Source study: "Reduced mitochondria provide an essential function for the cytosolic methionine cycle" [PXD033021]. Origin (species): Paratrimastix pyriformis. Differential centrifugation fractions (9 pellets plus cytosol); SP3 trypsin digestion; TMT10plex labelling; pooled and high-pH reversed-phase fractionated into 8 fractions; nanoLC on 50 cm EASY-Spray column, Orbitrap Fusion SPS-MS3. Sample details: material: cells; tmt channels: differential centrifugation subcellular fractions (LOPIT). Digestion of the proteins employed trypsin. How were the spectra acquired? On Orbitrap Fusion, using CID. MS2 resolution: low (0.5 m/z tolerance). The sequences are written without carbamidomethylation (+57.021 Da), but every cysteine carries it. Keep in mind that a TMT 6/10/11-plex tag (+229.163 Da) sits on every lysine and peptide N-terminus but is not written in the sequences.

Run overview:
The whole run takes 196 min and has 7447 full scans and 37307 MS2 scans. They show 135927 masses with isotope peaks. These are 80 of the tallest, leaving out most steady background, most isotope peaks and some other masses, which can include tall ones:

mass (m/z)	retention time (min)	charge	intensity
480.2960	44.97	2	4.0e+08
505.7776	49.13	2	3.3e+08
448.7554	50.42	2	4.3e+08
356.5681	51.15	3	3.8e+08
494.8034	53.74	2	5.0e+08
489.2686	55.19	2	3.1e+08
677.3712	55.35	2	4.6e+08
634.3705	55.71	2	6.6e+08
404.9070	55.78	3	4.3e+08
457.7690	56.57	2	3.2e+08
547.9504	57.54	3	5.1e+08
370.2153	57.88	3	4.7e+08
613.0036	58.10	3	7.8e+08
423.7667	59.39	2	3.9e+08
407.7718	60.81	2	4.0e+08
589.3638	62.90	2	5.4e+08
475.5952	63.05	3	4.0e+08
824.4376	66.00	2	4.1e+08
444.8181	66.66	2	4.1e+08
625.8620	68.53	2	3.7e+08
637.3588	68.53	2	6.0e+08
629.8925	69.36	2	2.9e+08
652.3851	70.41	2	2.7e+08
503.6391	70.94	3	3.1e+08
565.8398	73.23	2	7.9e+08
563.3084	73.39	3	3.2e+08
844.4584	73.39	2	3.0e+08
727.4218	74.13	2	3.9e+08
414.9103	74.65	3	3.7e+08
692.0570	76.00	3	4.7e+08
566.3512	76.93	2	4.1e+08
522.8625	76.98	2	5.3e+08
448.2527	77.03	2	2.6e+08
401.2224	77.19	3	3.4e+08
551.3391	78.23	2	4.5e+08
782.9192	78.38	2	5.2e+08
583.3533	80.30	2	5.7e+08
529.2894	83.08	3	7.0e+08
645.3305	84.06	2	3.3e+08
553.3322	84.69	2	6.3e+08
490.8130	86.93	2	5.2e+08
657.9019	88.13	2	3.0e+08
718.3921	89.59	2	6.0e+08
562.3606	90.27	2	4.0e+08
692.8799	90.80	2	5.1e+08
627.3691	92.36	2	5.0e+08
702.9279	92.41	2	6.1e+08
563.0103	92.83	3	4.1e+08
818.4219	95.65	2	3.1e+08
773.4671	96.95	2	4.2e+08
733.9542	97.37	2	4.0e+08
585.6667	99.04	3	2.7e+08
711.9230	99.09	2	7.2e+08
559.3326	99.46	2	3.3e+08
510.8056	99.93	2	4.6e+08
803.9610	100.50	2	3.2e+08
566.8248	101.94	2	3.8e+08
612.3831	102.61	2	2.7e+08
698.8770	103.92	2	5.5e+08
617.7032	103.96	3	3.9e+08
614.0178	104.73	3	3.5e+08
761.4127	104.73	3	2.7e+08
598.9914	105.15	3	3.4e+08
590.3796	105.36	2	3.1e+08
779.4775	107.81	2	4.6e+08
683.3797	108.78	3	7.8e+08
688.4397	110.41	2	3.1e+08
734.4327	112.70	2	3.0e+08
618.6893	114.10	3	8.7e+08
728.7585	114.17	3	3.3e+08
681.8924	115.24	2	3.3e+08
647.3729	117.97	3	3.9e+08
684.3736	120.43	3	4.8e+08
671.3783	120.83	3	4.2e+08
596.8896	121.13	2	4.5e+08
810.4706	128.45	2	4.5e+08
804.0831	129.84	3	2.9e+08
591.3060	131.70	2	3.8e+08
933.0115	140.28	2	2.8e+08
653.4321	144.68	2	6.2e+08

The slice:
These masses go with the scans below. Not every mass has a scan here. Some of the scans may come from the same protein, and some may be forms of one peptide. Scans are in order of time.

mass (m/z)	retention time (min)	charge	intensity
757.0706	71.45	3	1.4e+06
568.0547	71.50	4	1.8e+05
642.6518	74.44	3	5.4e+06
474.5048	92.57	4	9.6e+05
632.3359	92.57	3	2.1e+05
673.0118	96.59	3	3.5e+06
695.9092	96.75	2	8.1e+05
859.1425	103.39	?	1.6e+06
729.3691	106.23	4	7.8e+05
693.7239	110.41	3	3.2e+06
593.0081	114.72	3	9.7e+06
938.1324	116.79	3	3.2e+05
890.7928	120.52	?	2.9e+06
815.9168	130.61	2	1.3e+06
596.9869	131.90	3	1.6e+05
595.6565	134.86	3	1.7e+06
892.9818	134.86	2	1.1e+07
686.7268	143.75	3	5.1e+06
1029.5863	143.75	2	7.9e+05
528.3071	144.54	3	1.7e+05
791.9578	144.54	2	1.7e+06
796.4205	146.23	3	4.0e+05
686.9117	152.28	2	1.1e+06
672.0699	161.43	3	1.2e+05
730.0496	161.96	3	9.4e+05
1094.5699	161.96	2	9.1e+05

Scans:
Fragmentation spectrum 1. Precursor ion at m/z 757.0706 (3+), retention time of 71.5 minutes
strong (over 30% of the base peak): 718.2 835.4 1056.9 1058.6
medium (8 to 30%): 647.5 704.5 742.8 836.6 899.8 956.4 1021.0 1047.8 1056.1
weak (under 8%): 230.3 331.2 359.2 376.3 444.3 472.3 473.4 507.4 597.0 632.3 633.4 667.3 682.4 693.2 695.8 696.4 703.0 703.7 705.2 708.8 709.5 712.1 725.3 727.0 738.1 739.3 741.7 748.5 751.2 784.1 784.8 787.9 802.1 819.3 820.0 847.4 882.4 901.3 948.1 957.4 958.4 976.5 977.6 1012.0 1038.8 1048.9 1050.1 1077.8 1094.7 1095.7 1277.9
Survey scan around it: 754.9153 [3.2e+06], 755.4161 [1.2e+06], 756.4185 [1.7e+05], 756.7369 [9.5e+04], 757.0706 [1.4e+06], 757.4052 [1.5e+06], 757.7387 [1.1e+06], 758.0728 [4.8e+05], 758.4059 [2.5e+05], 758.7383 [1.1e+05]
Putative peptide: EICAGSETKPACMK
How sure: 0.99
Other contenders: none
Identified fragments: 331.2 -> a1; 359.2 -> b1; 376.3 -> y1; 444.3 -> a2; 472.3 -> b2; 473.4 -> b2 M+1; 507.4 -> y2; 597.0 -> y6^2; 632.3 -> b3; 633.4 -> b3 M+1; 647.5 -> y7^2; 667.3 -> y3; 712.1 -> y8^2; 718.2 -> b9^2; 784.1 -> y10^2; 802.1 -> b11^2; 835.4 -> y5; 836.6 -> y5 M+1; 847.4 -> b6; 899.8 -> y12^2; 956.4 -> y13^2; 976.5 -> b7; 977.6 -> b7 M+1

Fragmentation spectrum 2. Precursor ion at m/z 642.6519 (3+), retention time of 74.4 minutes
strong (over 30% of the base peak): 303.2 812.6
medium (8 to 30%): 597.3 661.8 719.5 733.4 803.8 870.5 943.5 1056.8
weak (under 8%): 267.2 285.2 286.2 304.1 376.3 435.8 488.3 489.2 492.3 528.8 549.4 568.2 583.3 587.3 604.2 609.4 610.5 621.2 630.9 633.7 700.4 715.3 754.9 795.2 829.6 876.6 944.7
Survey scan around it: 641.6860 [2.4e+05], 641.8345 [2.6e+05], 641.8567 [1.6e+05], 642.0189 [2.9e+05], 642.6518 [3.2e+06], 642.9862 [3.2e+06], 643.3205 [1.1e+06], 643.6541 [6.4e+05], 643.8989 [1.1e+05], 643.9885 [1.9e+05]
Putative peptide: EEVLENIHEDADQR
How sure: 0.99
Other contenders: none
Identified fragments: 286.2 -> y2-NH3; 303.2 -> y2; 435.8 -> y7^2; 489.2 -> y4; 549.4 -> y9^2; 597.3 -> b8^2; 604.2 -> y5; 700.4 -> b4; 719.5 -> b10^2; 733.4 -> y6; 754.9 -> b11^2; 803.8 -> b12-H2O^2 or b12-NH3^2; 812.6 -> b12^2; 829.6 -> b5; 870.5 -> y7; 943.5 -> b6; 1056.8 -> b7

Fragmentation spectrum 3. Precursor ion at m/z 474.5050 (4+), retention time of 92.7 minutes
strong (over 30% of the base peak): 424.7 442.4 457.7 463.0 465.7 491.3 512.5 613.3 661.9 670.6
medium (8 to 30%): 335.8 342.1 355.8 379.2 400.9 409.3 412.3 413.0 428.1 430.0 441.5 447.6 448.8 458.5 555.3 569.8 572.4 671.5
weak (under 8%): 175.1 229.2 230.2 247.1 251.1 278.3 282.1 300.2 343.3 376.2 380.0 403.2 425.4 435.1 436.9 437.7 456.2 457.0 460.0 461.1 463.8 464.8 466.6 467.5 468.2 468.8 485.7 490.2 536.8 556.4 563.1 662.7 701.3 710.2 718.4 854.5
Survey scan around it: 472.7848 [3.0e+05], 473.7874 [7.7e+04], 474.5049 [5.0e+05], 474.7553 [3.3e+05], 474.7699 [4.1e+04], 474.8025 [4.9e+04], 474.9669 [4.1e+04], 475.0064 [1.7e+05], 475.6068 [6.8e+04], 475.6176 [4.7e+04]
Putative peptide: LVLDSDAEIFGGHHR
How sure: 0.99
Other contenders: none
Identified fragments: 175.1 -> y1; 335.8 -> b4^2 or y9-H2O^3; 342.1 -> y9^3; 355.8 -> y6^2; 409.3 -> y11^3; 412.3 -> y7^2; 442.4 -> b2; 447.6 -> y12^3; 512.5 -> y9^2; 555.3 -> b3; 556.4 -> b3 M+1; 569.8 -> y10^2; 613.3 -> y11^2; 670.6 -> y12^2 or b4; 854.5 -> b6-H2O

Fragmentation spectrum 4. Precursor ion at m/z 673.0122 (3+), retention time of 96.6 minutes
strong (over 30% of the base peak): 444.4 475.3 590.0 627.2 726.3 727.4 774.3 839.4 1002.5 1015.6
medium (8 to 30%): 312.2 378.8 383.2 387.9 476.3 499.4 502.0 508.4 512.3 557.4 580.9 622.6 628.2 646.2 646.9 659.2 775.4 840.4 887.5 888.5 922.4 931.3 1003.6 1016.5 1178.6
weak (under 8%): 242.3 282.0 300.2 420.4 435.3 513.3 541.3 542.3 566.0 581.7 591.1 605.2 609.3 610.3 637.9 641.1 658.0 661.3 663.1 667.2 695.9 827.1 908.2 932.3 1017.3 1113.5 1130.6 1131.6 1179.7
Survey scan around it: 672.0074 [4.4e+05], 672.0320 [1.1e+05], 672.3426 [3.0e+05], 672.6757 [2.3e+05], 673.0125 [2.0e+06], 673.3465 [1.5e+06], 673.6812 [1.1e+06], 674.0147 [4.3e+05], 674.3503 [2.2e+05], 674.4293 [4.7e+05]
Putative peptide: SGTPSDLQYLVDEAHR
How sure: 0.99
Other contenders: none
Identified fragments: 312.2 -> y2; 383.2 -> y3; 387.9 -> b6^2; 420.4 -> y7^2; 444.4 -> b7^2; 475.3 -> b3; 476.3 -> b3 M+1; 499.4 -> b8-H2O^2; 502.0 -> y8^2; 508.4 -> b8^2; 512.3 -> y4; 513.3 -> y4 M+1; 566.0 -> y9^2; 580.9 -> b9-H2O^2; 590.0 -> b9^2; 609.3 -> y5-H2O; 610.3 -> y5-NH3; 622.6 -> y10^2; 627.2 -> y5; 628.2 -> y5 M+1; 646.2 -> b10^2; 659.2 -> b5; 695.9 -> b11^2; 726.3 -> y6; 727.4 -> y6 M+1; 774.3 -> b6; 775.4 -> b6 M+1; 839.4 -> y7; 840.4 -> y7 M+1; 887.5 -> b7; 888.5 -> b7 M+1; 922.4 -> b15^2; 1002.5 -> y8; 1003.6 -> y8 M+1; 1015.6 -> b8; 1016.5 -> b8 M+1; 1113.5 -> y9-NH3; 1130.6 -> y9; 1178.6 -> b9; 1179.7 -> b9 M+1

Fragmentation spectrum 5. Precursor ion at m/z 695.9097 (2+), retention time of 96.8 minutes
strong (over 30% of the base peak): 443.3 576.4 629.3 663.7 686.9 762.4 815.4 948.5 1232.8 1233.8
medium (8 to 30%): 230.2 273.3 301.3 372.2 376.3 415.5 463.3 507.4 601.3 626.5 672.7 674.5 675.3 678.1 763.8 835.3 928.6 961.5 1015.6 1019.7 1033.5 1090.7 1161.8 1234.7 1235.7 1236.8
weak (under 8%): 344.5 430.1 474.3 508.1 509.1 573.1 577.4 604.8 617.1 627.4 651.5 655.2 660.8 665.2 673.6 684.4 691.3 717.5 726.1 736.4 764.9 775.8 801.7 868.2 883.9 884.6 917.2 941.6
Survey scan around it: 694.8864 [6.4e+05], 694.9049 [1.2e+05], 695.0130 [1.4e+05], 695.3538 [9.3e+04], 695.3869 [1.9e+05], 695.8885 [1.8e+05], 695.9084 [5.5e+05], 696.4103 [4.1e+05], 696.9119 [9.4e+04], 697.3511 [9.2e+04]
Putative peptide: AAAWADLSK
How sure: 0.99
Other contenders: none
Identified fragments: 273.3 -> a1; 301.3 -> b1; 372.2 -> b2; 376.3 -> y1; 415.5 -> a3; 443.3 -> b3; 463.3 -> y2; 576.4 -> y3; 577.4 -> y3 M+1; 629.3 -> b4; 674.5 -> y4-NH3; 686.9 -> prec-H2O^2; 691.3 -> y4; 762.4 -> y5; 815.4 -> b6; 928.6 -> b7; 948.5 -> y6; 1015.6 -> b8; 1019.7 -> y7; 1090.7 -> y8

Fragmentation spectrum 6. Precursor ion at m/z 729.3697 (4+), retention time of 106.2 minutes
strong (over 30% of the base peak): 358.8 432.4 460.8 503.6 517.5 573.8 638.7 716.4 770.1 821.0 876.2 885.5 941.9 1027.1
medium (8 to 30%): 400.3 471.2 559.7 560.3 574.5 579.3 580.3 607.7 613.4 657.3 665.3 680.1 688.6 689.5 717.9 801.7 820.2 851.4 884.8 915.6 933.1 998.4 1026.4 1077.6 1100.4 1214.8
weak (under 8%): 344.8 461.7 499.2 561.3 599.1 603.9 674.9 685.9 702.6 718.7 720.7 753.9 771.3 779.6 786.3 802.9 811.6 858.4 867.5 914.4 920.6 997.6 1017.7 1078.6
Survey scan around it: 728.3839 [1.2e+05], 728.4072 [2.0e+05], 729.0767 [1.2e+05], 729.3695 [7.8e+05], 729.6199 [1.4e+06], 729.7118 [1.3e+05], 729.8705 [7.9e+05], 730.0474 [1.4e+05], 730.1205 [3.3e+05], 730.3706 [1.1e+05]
Putative peptide: GYEHFGLIETPAGVHYQEWAPGAR
How sure: 0.99
Other contenders: none
Identified fragments: 358.8 -> b4^2; 400.3 -> y4; 432.4 -> b5^2; 460.8 -> b6^2; 471.2 -> y5; 517.5 -> b7^2; 573.8 -> b8^2; 579.3 -> b3; 580.3 -> b3 M+1; 607.7 -> y10^2 or b15-H2O^3; 613.4 -> b15^3; 638.7 -> b9^2; 657.3 -> y6; 685.9 -> y12^2; 716.4 -> b4; 770.1 -> y14^2; 779.6 -> y21^3; 786.3 -> y7; 801.7 -> b13^2; 820.2 -> y15^2; 851.4 -> b14^2; 914.4 -> y8; 920.6 -> b6; 941.9 -> y17^2; 998.4 -> y18^2; 1017.7 -> y19-H2O^2; 1026.4 -> y19^2; 1077.6 -> y9; 1078.6 -> y9 M+1; 1100.4 -> y20^2; 1214.8 -> y10

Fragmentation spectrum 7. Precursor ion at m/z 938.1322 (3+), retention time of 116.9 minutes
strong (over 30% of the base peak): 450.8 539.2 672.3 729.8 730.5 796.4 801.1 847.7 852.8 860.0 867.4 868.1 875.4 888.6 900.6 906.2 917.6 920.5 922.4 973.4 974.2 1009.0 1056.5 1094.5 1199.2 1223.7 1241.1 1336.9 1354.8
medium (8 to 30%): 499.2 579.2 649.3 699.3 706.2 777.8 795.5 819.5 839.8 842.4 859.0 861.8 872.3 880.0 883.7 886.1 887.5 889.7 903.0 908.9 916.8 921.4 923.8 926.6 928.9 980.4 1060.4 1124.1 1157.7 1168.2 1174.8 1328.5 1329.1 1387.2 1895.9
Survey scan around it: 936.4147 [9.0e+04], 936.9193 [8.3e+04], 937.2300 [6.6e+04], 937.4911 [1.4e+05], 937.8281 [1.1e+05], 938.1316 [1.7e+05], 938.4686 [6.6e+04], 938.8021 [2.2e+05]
Putative peptide: KTPDEQWDMENLAFTMQNR
How sure: 0.99
Other contenders: none
Identified fragments: 450.8 -> b4^2; 649.3 -> y5; 672.3 -> b7^2; 729.8 -> b8^2; 795.5 -> b9^2; 796.4 -> y6; 819.5 -> y13-H2O^2; 860.0 -> b10^2; 867.4 -> y7; 883.7 -> y14-H2O^2 or b4-NH3; 900.6 -> b4; 916.8 -> b11^2; 973.4 -> b12^2; 980.4 -> y8; 1009.0 -> b13^2; 1094.5 -> y9; 1124.1 -> b15-H2O^2; 1157.7 -> b6; 1223.7 -> y10; 1354.8 -> y11; 1895.9 -> y15-NH3

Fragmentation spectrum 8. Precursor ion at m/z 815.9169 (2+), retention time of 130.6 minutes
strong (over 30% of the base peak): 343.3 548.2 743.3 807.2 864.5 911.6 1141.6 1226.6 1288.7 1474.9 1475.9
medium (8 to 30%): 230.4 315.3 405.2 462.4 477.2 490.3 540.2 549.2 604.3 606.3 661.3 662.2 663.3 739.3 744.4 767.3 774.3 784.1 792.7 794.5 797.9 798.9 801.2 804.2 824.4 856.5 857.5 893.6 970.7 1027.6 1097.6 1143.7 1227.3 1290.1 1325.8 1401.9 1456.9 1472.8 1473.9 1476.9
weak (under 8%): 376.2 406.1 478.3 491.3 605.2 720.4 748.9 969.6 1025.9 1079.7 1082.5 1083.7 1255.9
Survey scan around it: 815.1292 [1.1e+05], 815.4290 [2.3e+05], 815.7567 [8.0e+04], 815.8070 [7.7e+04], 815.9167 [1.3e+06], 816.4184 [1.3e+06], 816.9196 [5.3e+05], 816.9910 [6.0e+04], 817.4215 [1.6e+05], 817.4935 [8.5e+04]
Putative peptide: LFNYGSWEVMR
How sure: 0.99
Other contenders: none
Identified fragments: 315.3 -> a1; 343.3 -> b1; 405.2 -> y3; 406.1 -> y3 M+1; 462.4 -> a2; 490.3 -> b2; 491.3 -> b2 M+1; 604.3 -> b3; 605.2 -> b3 M+1; 720.4 -> y5; 767.3 -> b4; 807.2 -> prec-H2O^2; 824.4 -> b5; 864.5 -> y7; 893.6 -> b6-H2O; 911.6 -> b6; 1027.6 -> y8; 1079.7 -> b7-H2O; 1097.6 -> b7; 1141.6 -> y9; 1226.6 -> b8; 1288.7 -> y10; 1325.8 -> b9; 1456.9 -> b10

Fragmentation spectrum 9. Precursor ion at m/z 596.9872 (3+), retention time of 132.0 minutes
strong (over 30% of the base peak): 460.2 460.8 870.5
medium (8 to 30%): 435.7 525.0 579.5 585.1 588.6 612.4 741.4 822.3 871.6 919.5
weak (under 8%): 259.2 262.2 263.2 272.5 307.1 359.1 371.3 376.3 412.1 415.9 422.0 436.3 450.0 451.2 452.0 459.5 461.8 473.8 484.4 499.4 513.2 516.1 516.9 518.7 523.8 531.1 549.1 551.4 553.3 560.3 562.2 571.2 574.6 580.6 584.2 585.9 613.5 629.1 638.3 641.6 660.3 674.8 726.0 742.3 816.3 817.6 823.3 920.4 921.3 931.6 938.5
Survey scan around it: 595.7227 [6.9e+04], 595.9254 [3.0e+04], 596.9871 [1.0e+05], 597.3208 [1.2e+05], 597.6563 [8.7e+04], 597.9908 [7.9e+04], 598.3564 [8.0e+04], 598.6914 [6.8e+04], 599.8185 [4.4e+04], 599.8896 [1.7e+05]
Putative peptide: LVGLEEPPSWW[Trp->Kynurenin]SR
How sure: 0.65
Other contenders: LVGLEEPPSW[Trp->Kynurenin]WSR [0.20]
Identified fragments (first sequence): 262.2 -> y2; 435.7 -> b6^2; 460.2 -> y7^2; 499.4 -> b3; 525.0 -> y8^2; 612.4 -> b4; 613.5 -> b4 M+1; 638.3 -> y4; 741.4 -> b5; 742.3 -> b5 M+1; 822.3 -> y6; 870.5 -> b6; 871.6 -> b6 M+1; 919.5 -> y7; 920.4 -> y7 M+1

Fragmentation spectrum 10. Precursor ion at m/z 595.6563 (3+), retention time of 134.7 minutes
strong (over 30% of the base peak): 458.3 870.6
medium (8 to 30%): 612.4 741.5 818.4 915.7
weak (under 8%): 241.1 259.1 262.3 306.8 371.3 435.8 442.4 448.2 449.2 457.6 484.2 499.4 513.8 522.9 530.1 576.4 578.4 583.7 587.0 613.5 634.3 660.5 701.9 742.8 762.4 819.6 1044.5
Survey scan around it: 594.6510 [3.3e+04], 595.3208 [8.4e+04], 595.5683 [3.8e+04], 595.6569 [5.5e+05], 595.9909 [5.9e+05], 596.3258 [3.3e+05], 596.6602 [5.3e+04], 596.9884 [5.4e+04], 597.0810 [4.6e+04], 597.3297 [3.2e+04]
Putative peptide: LVGLEEPPSWWSR
How sure: 0.99
Other contenders: none
Identified fragments: 371.3 -> b5^2; 435.8 -> b6^2; 448.2 -> y3; 458.3 -> y7^2; 484.2 -> b7^2; 499.4 -> b3; 522.9 -> y8^2; 578.4 -> y9-H2O^2; 612.4 -> b4; 613.5 -> b4 M+1; 660.5 -> b10-H2O^2; 741.5 -> b5; 818.4 -> y6; 870.6 -> b6; 915.7 -> y7; 1044.5 -> y8

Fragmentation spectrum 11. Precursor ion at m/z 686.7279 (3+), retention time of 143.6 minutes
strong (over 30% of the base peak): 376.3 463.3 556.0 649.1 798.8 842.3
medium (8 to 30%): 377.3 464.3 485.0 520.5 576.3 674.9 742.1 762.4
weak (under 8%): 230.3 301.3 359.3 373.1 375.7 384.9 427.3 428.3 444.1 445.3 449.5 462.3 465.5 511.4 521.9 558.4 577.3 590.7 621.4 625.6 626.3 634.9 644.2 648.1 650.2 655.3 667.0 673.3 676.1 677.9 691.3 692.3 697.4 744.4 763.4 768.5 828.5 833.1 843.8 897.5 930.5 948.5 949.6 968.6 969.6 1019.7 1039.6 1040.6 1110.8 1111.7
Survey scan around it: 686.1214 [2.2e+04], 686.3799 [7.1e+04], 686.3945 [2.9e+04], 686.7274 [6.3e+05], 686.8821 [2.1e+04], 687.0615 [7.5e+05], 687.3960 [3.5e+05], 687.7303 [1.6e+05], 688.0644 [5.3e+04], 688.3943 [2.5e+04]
Relative to scan 5, this peptide measures about 667.36 Da heavier. The peaks in common include scan 5's y1, y2, y3, y5 and y6. Moved by the same mass: scan 5's b2 to 1039.6 (b9 here), b3 to 1110.8 (b10 here).
Putative peptide: APLSVAEAAAWADLSK
How sure: 0.99
Other contenders: none
Identified fragments: 376.3 -> y1; 377.3 -> y1 M+1; 445.3 -> y2-H2O; 463.3 -> y2; 464.3 -> y2 M+1; 485.0 -> b8^2; 520.5 -> b9^2; 556.0 -> b10^2; 576.3 -> y3; 577.3 -> y3 M+1; 649.1 -> b11^2; 742.1 -> b13^2; 744.4 -> y5-H2O; 762.4 -> y5; 763.4 -> y5 M+1; 798.8 -> b14^2; 833.1 -> b15-H2O^2; 842.3 -> b15^2; 948.5 -> y6; 1039.6 -> b9; 1110.8 -> b10; 1111.7 -> b10 M+1

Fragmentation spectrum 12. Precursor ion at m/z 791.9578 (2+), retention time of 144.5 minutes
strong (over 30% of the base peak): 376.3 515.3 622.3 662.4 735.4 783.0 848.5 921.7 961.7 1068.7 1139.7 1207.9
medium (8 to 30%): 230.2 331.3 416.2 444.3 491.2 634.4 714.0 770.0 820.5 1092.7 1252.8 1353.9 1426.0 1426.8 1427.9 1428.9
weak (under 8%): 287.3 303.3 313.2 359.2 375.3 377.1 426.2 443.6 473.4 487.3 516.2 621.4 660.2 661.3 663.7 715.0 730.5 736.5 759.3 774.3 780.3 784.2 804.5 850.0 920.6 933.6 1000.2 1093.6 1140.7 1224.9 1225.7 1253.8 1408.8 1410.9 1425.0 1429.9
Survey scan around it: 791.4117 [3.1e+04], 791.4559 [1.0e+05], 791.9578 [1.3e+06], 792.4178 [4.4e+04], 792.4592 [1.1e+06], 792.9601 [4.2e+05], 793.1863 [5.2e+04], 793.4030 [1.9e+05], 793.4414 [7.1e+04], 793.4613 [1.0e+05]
Putative peptide: TIAFWLMDK
How sure: 0.99
Other contenders: none
Identified fragments: 303.3 -> a1; 331.3 -> b1; 376.3 -> y1; 416.2 -> a2; 426.2 -> b2-H2O; 444.3 -> b2; 473.4 -> y2-H2O; 487.3 -> a3; 491.2 -> y2; 515.3 -> b3; 516.2 -> b3 M+1; 622.3 -> y3; 634.4 -> a4; 662.4 -> b4; 735.4 -> y4; 736.5 -> y4 M+1; 783.0 -> prec-H2O^2; 820.5 -> a5; 848.5 -> b5; 921.7 -> y5; 933.6 -> a6; 961.7 -> b6; 1068.7 -> y6; 1092.7 -> b7; 1093.6 -> b7 M+1; 1139.7 -> y7; 1140.7 -> y7 M+1; 1207.9 -> b8; 1252.8 -> y8; 1253.8 -> y8 M+1

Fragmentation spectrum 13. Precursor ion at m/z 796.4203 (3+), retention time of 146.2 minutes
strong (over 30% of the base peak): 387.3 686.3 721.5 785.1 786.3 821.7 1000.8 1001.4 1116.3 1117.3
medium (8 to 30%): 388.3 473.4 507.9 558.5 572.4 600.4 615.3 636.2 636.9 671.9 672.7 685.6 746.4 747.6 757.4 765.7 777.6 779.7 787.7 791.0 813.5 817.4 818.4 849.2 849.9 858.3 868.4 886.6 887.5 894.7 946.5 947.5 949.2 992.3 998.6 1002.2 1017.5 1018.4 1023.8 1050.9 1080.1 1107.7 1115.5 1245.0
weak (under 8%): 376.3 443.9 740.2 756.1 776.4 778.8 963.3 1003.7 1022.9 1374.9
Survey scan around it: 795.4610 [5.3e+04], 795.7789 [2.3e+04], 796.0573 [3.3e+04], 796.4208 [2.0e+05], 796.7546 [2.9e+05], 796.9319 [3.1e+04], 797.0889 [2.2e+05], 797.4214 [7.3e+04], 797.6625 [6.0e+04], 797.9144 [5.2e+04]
Putative peptide: LGAEREEEQVAEAMLDVLR
How sure: 0.99
Other contenders: none
Identified fragments: 387.3 -> y3; 388.3 -> y3 M+1; 507.9 -> b7^2; 600.4 -> b4; 615.3 -> y5; 636.2 -> b9^2; 686.3 -> b10^2; 721.5 -> b11^2; 746.4 -> y6; 786.3 -> b12^2; 817.4 -> y7; 818.4 -> y7 M+1; 821.7 -> b13^2; 868.4 -> b6-NH3; 894.7 -> y15^2; 946.5 -> y8; 947.5 -> y8 M+1; 1001.4 -> b16^2; 1017.5 -> y9; 1022.9 -> y18^2; 1050.9 -> b17^2; 1116.3 -> y10; 1117.3 -> y10 M+1

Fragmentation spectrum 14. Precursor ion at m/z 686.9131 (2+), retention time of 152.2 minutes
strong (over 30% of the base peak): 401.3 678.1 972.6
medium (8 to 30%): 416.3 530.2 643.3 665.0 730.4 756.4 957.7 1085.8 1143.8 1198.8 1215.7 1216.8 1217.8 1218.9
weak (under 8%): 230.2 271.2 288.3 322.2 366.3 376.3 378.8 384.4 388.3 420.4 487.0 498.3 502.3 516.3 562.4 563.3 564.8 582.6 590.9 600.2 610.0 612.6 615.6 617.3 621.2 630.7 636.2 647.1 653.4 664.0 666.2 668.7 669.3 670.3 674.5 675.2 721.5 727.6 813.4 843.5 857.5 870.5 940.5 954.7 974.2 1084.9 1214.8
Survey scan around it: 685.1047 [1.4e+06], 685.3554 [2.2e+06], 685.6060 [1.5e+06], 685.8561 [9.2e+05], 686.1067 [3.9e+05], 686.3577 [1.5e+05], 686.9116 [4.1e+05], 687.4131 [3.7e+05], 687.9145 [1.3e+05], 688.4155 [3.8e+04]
Putative peptide: WNILTDLIR
How sure: 0.99
Other contenders: none
Identified fragments: 271.2 -> y2-NH3; 288.3 -> y2; 388.3 -> a1; 401.3 -> y3; 416.3 -> b1; 498.3 -> y4-H2O; 502.3 -> a2; 516.3 -> y4; 530.2 -> b2; 617.3 -> y5; 643.3 -> b3; 678.1 -> prec-H2O^2; 730.4 -> y6; 756.4 -> b4; 843.5 -> y7; 857.5 -> b5; 940.5 -> y8-NH3; 957.7 -> y8; 972.6 -> b6; 1085.8 -> b7; 1198.8 -> b8

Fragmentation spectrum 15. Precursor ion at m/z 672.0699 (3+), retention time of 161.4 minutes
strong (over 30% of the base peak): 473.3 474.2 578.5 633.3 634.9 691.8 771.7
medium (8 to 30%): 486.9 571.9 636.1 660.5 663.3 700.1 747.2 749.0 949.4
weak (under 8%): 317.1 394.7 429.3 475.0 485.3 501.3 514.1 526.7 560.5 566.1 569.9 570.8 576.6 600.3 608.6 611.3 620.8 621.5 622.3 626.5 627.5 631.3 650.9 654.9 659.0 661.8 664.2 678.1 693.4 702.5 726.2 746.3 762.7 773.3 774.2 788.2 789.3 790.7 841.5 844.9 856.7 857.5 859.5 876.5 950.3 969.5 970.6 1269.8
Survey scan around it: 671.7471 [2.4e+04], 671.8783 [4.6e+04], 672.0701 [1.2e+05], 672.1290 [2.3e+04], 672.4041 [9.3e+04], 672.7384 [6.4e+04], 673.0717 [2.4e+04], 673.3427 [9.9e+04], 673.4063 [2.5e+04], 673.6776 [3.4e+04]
Putative peptide: LSAVLQQWLLCPK
How sure: 0.99
Other contenders: none
Identified fragments: 473.3 -> y2; 474.2 -> y2 M+1; 485.3 -> b7^2; 501.3 -> b3; 578.5 -> b8^2; 600.3 -> b4; 633.3 -> y3; 634.9 -> b9^2; 691.8 -> b10^2; 746.3 -> y4; 771.7 -> b11^2; 859.5 -> y5; 969.5 -> b7

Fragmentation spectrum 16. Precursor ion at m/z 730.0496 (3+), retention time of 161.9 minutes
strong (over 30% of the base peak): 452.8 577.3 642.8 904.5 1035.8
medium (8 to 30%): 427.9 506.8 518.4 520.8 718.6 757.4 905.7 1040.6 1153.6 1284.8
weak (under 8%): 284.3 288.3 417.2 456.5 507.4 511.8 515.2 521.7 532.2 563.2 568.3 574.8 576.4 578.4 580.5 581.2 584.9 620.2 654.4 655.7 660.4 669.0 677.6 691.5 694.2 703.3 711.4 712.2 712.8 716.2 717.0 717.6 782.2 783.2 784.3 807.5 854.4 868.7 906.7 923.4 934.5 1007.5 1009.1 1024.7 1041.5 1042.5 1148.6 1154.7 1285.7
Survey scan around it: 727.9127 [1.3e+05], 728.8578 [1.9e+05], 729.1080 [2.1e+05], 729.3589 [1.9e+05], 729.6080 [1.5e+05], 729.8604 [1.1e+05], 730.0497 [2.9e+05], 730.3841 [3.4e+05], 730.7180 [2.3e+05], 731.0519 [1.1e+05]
Putative peptide: IIADDPWLMPFQDEIR
How sure: 0.99
Other contenders: none
Identified fragments: 288.3 -> y2; 427.9 -> b6^2; 452.8 -> y7^2; 518.4 -> y8^2; 520.8 -> b7^2; 532.2 -> y4; 574.8 -> y9^2; 577.3 -> b8^2; 642.8 -> b9^2; 660.4 -> y5; 691.5 -> b10^2; 757.4 -> b5; 807.5 -> y6; 854.4 -> b6; 904.5 -> y7; 905.7 -> y7 M+1; 1040.6 -> b7; 1041.5 -> b7 M+1; 1148.6 -> y9; 1153.6 -> b8; 1154.7 -> b8 M+1; 1284.8 -> b9; 1285.7 -> b9 M+1

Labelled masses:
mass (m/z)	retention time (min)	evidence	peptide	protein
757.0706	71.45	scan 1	EICAGSETKPACMK	S1/P1 Nuclease (A0ABQ8UEG6)
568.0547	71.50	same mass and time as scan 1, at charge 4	EICAGSETKPACMK	S1/P1 Nuclease (A0ABQ8UEG6)
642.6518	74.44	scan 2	EEVLENIHEDADQR	S1/P1 Nuclease (A0ABQ8UEG6)
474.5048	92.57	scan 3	LVLDSDAEIFGGHHR	1,4-alpha-glucan branching enzyme (A0ABQ8UQU5)
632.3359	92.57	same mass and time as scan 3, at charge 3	LVLDSDAEIFGGHHR	1,4-alpha-glucan branching enzyme (A0ABQ8UQU5)
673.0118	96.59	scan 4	SGTPSDLQYLVDEAHR	1,4-alpha-glucan branching enzyme (A0ABQ8UQU5)
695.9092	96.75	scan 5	AAAWADLSK	S1/P1 Nuclease (A0ABQ8UEG6)
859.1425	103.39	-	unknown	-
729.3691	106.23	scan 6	GYEHFGLIETPAGVHYQEWAPGAR	1,4-alpha-glucan branching enzyme (A0ABQ8UQU5)
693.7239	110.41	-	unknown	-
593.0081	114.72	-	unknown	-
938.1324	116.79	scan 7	KTPDEQWDMENLAFTMQNR	1,4-alpha-glucan branching enzyme (A0ABQ8UQU5)
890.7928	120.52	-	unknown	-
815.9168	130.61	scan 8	LFNYGSWEVMR	1,4-alpha-glucan branching enzyme (A0ABQ8UQU5)
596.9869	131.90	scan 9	LVGLEEPPSWW[Trp->Kynurenin]SR (site uncertain)	S1/P1 Nuclease (A0ABQ8UEG6)
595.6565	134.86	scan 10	LVGLEEPPSWWSR	S1/P1 Nuclease (A0ABQ8UEG6)
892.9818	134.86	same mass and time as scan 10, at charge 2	LVGLEEPPSWWSR	S1/P1 Nuclease (A0ABQ8UEG6)
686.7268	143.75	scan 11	APLSVAEAAAWADLSK	S1/P1 Nuclease (A0ABQ8UEG6)
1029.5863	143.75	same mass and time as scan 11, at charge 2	APLSVAEAAAWADLSK	S1/P1 Nuclease (A0ABQ8UEG6)
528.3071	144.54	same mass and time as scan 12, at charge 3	TIAFWLMDK	1,4-alpha-glucan branching enzyme (A0ABQ8UQU5)
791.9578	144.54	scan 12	TIAFWLMDK	1,4-alpha-glucan branching enzyme (A0ABQ8UQU5)
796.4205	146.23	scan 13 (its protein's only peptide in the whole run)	LGAEREEEQVAEAMLDVLR	Uncharacterized protein (A0ABQ8UHA8) (rests on one peptide)
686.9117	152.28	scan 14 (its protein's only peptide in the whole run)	WNILTDLIR	non-specific serine/threonine protein kinase (A0ABQ8U487) (rests on one peptide)
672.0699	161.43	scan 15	LSAVLQQWLLCPK	S1/P1 Nuclease (A0ABQ8UEG6)
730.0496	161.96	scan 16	IIADDPWLMPFQDEIR	1,4-alpha-glucan branching enzyme (A0ABQ8UQU5)
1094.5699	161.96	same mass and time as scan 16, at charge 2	IIADDPWLMPFQDEIR	1,4-alpha-glucan branching enzyme (A0ABQ8UQU5)

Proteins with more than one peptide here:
- Scans 1, 2, 5, 9, 10, 11 and 15: 6 peptides of S1/P1 Nuclease (PAPYR_6817, A0ABQ8UEG6). These scans cover residues 54-69, 93-106, 196-209, 288-300 and 334-346 of its 387 residues.
- Scans 3, 4, 6, 7, 8, 12 and 16: 7 peptides of 1,4-alpha-glucan branching enzyme (PAPYR_4113, A0ABQ8UQU5). These scans cover residues 51-66, 92-115, 282-297, 345-355, 468-486, 508-516 and 667-681 of its 3527 residues.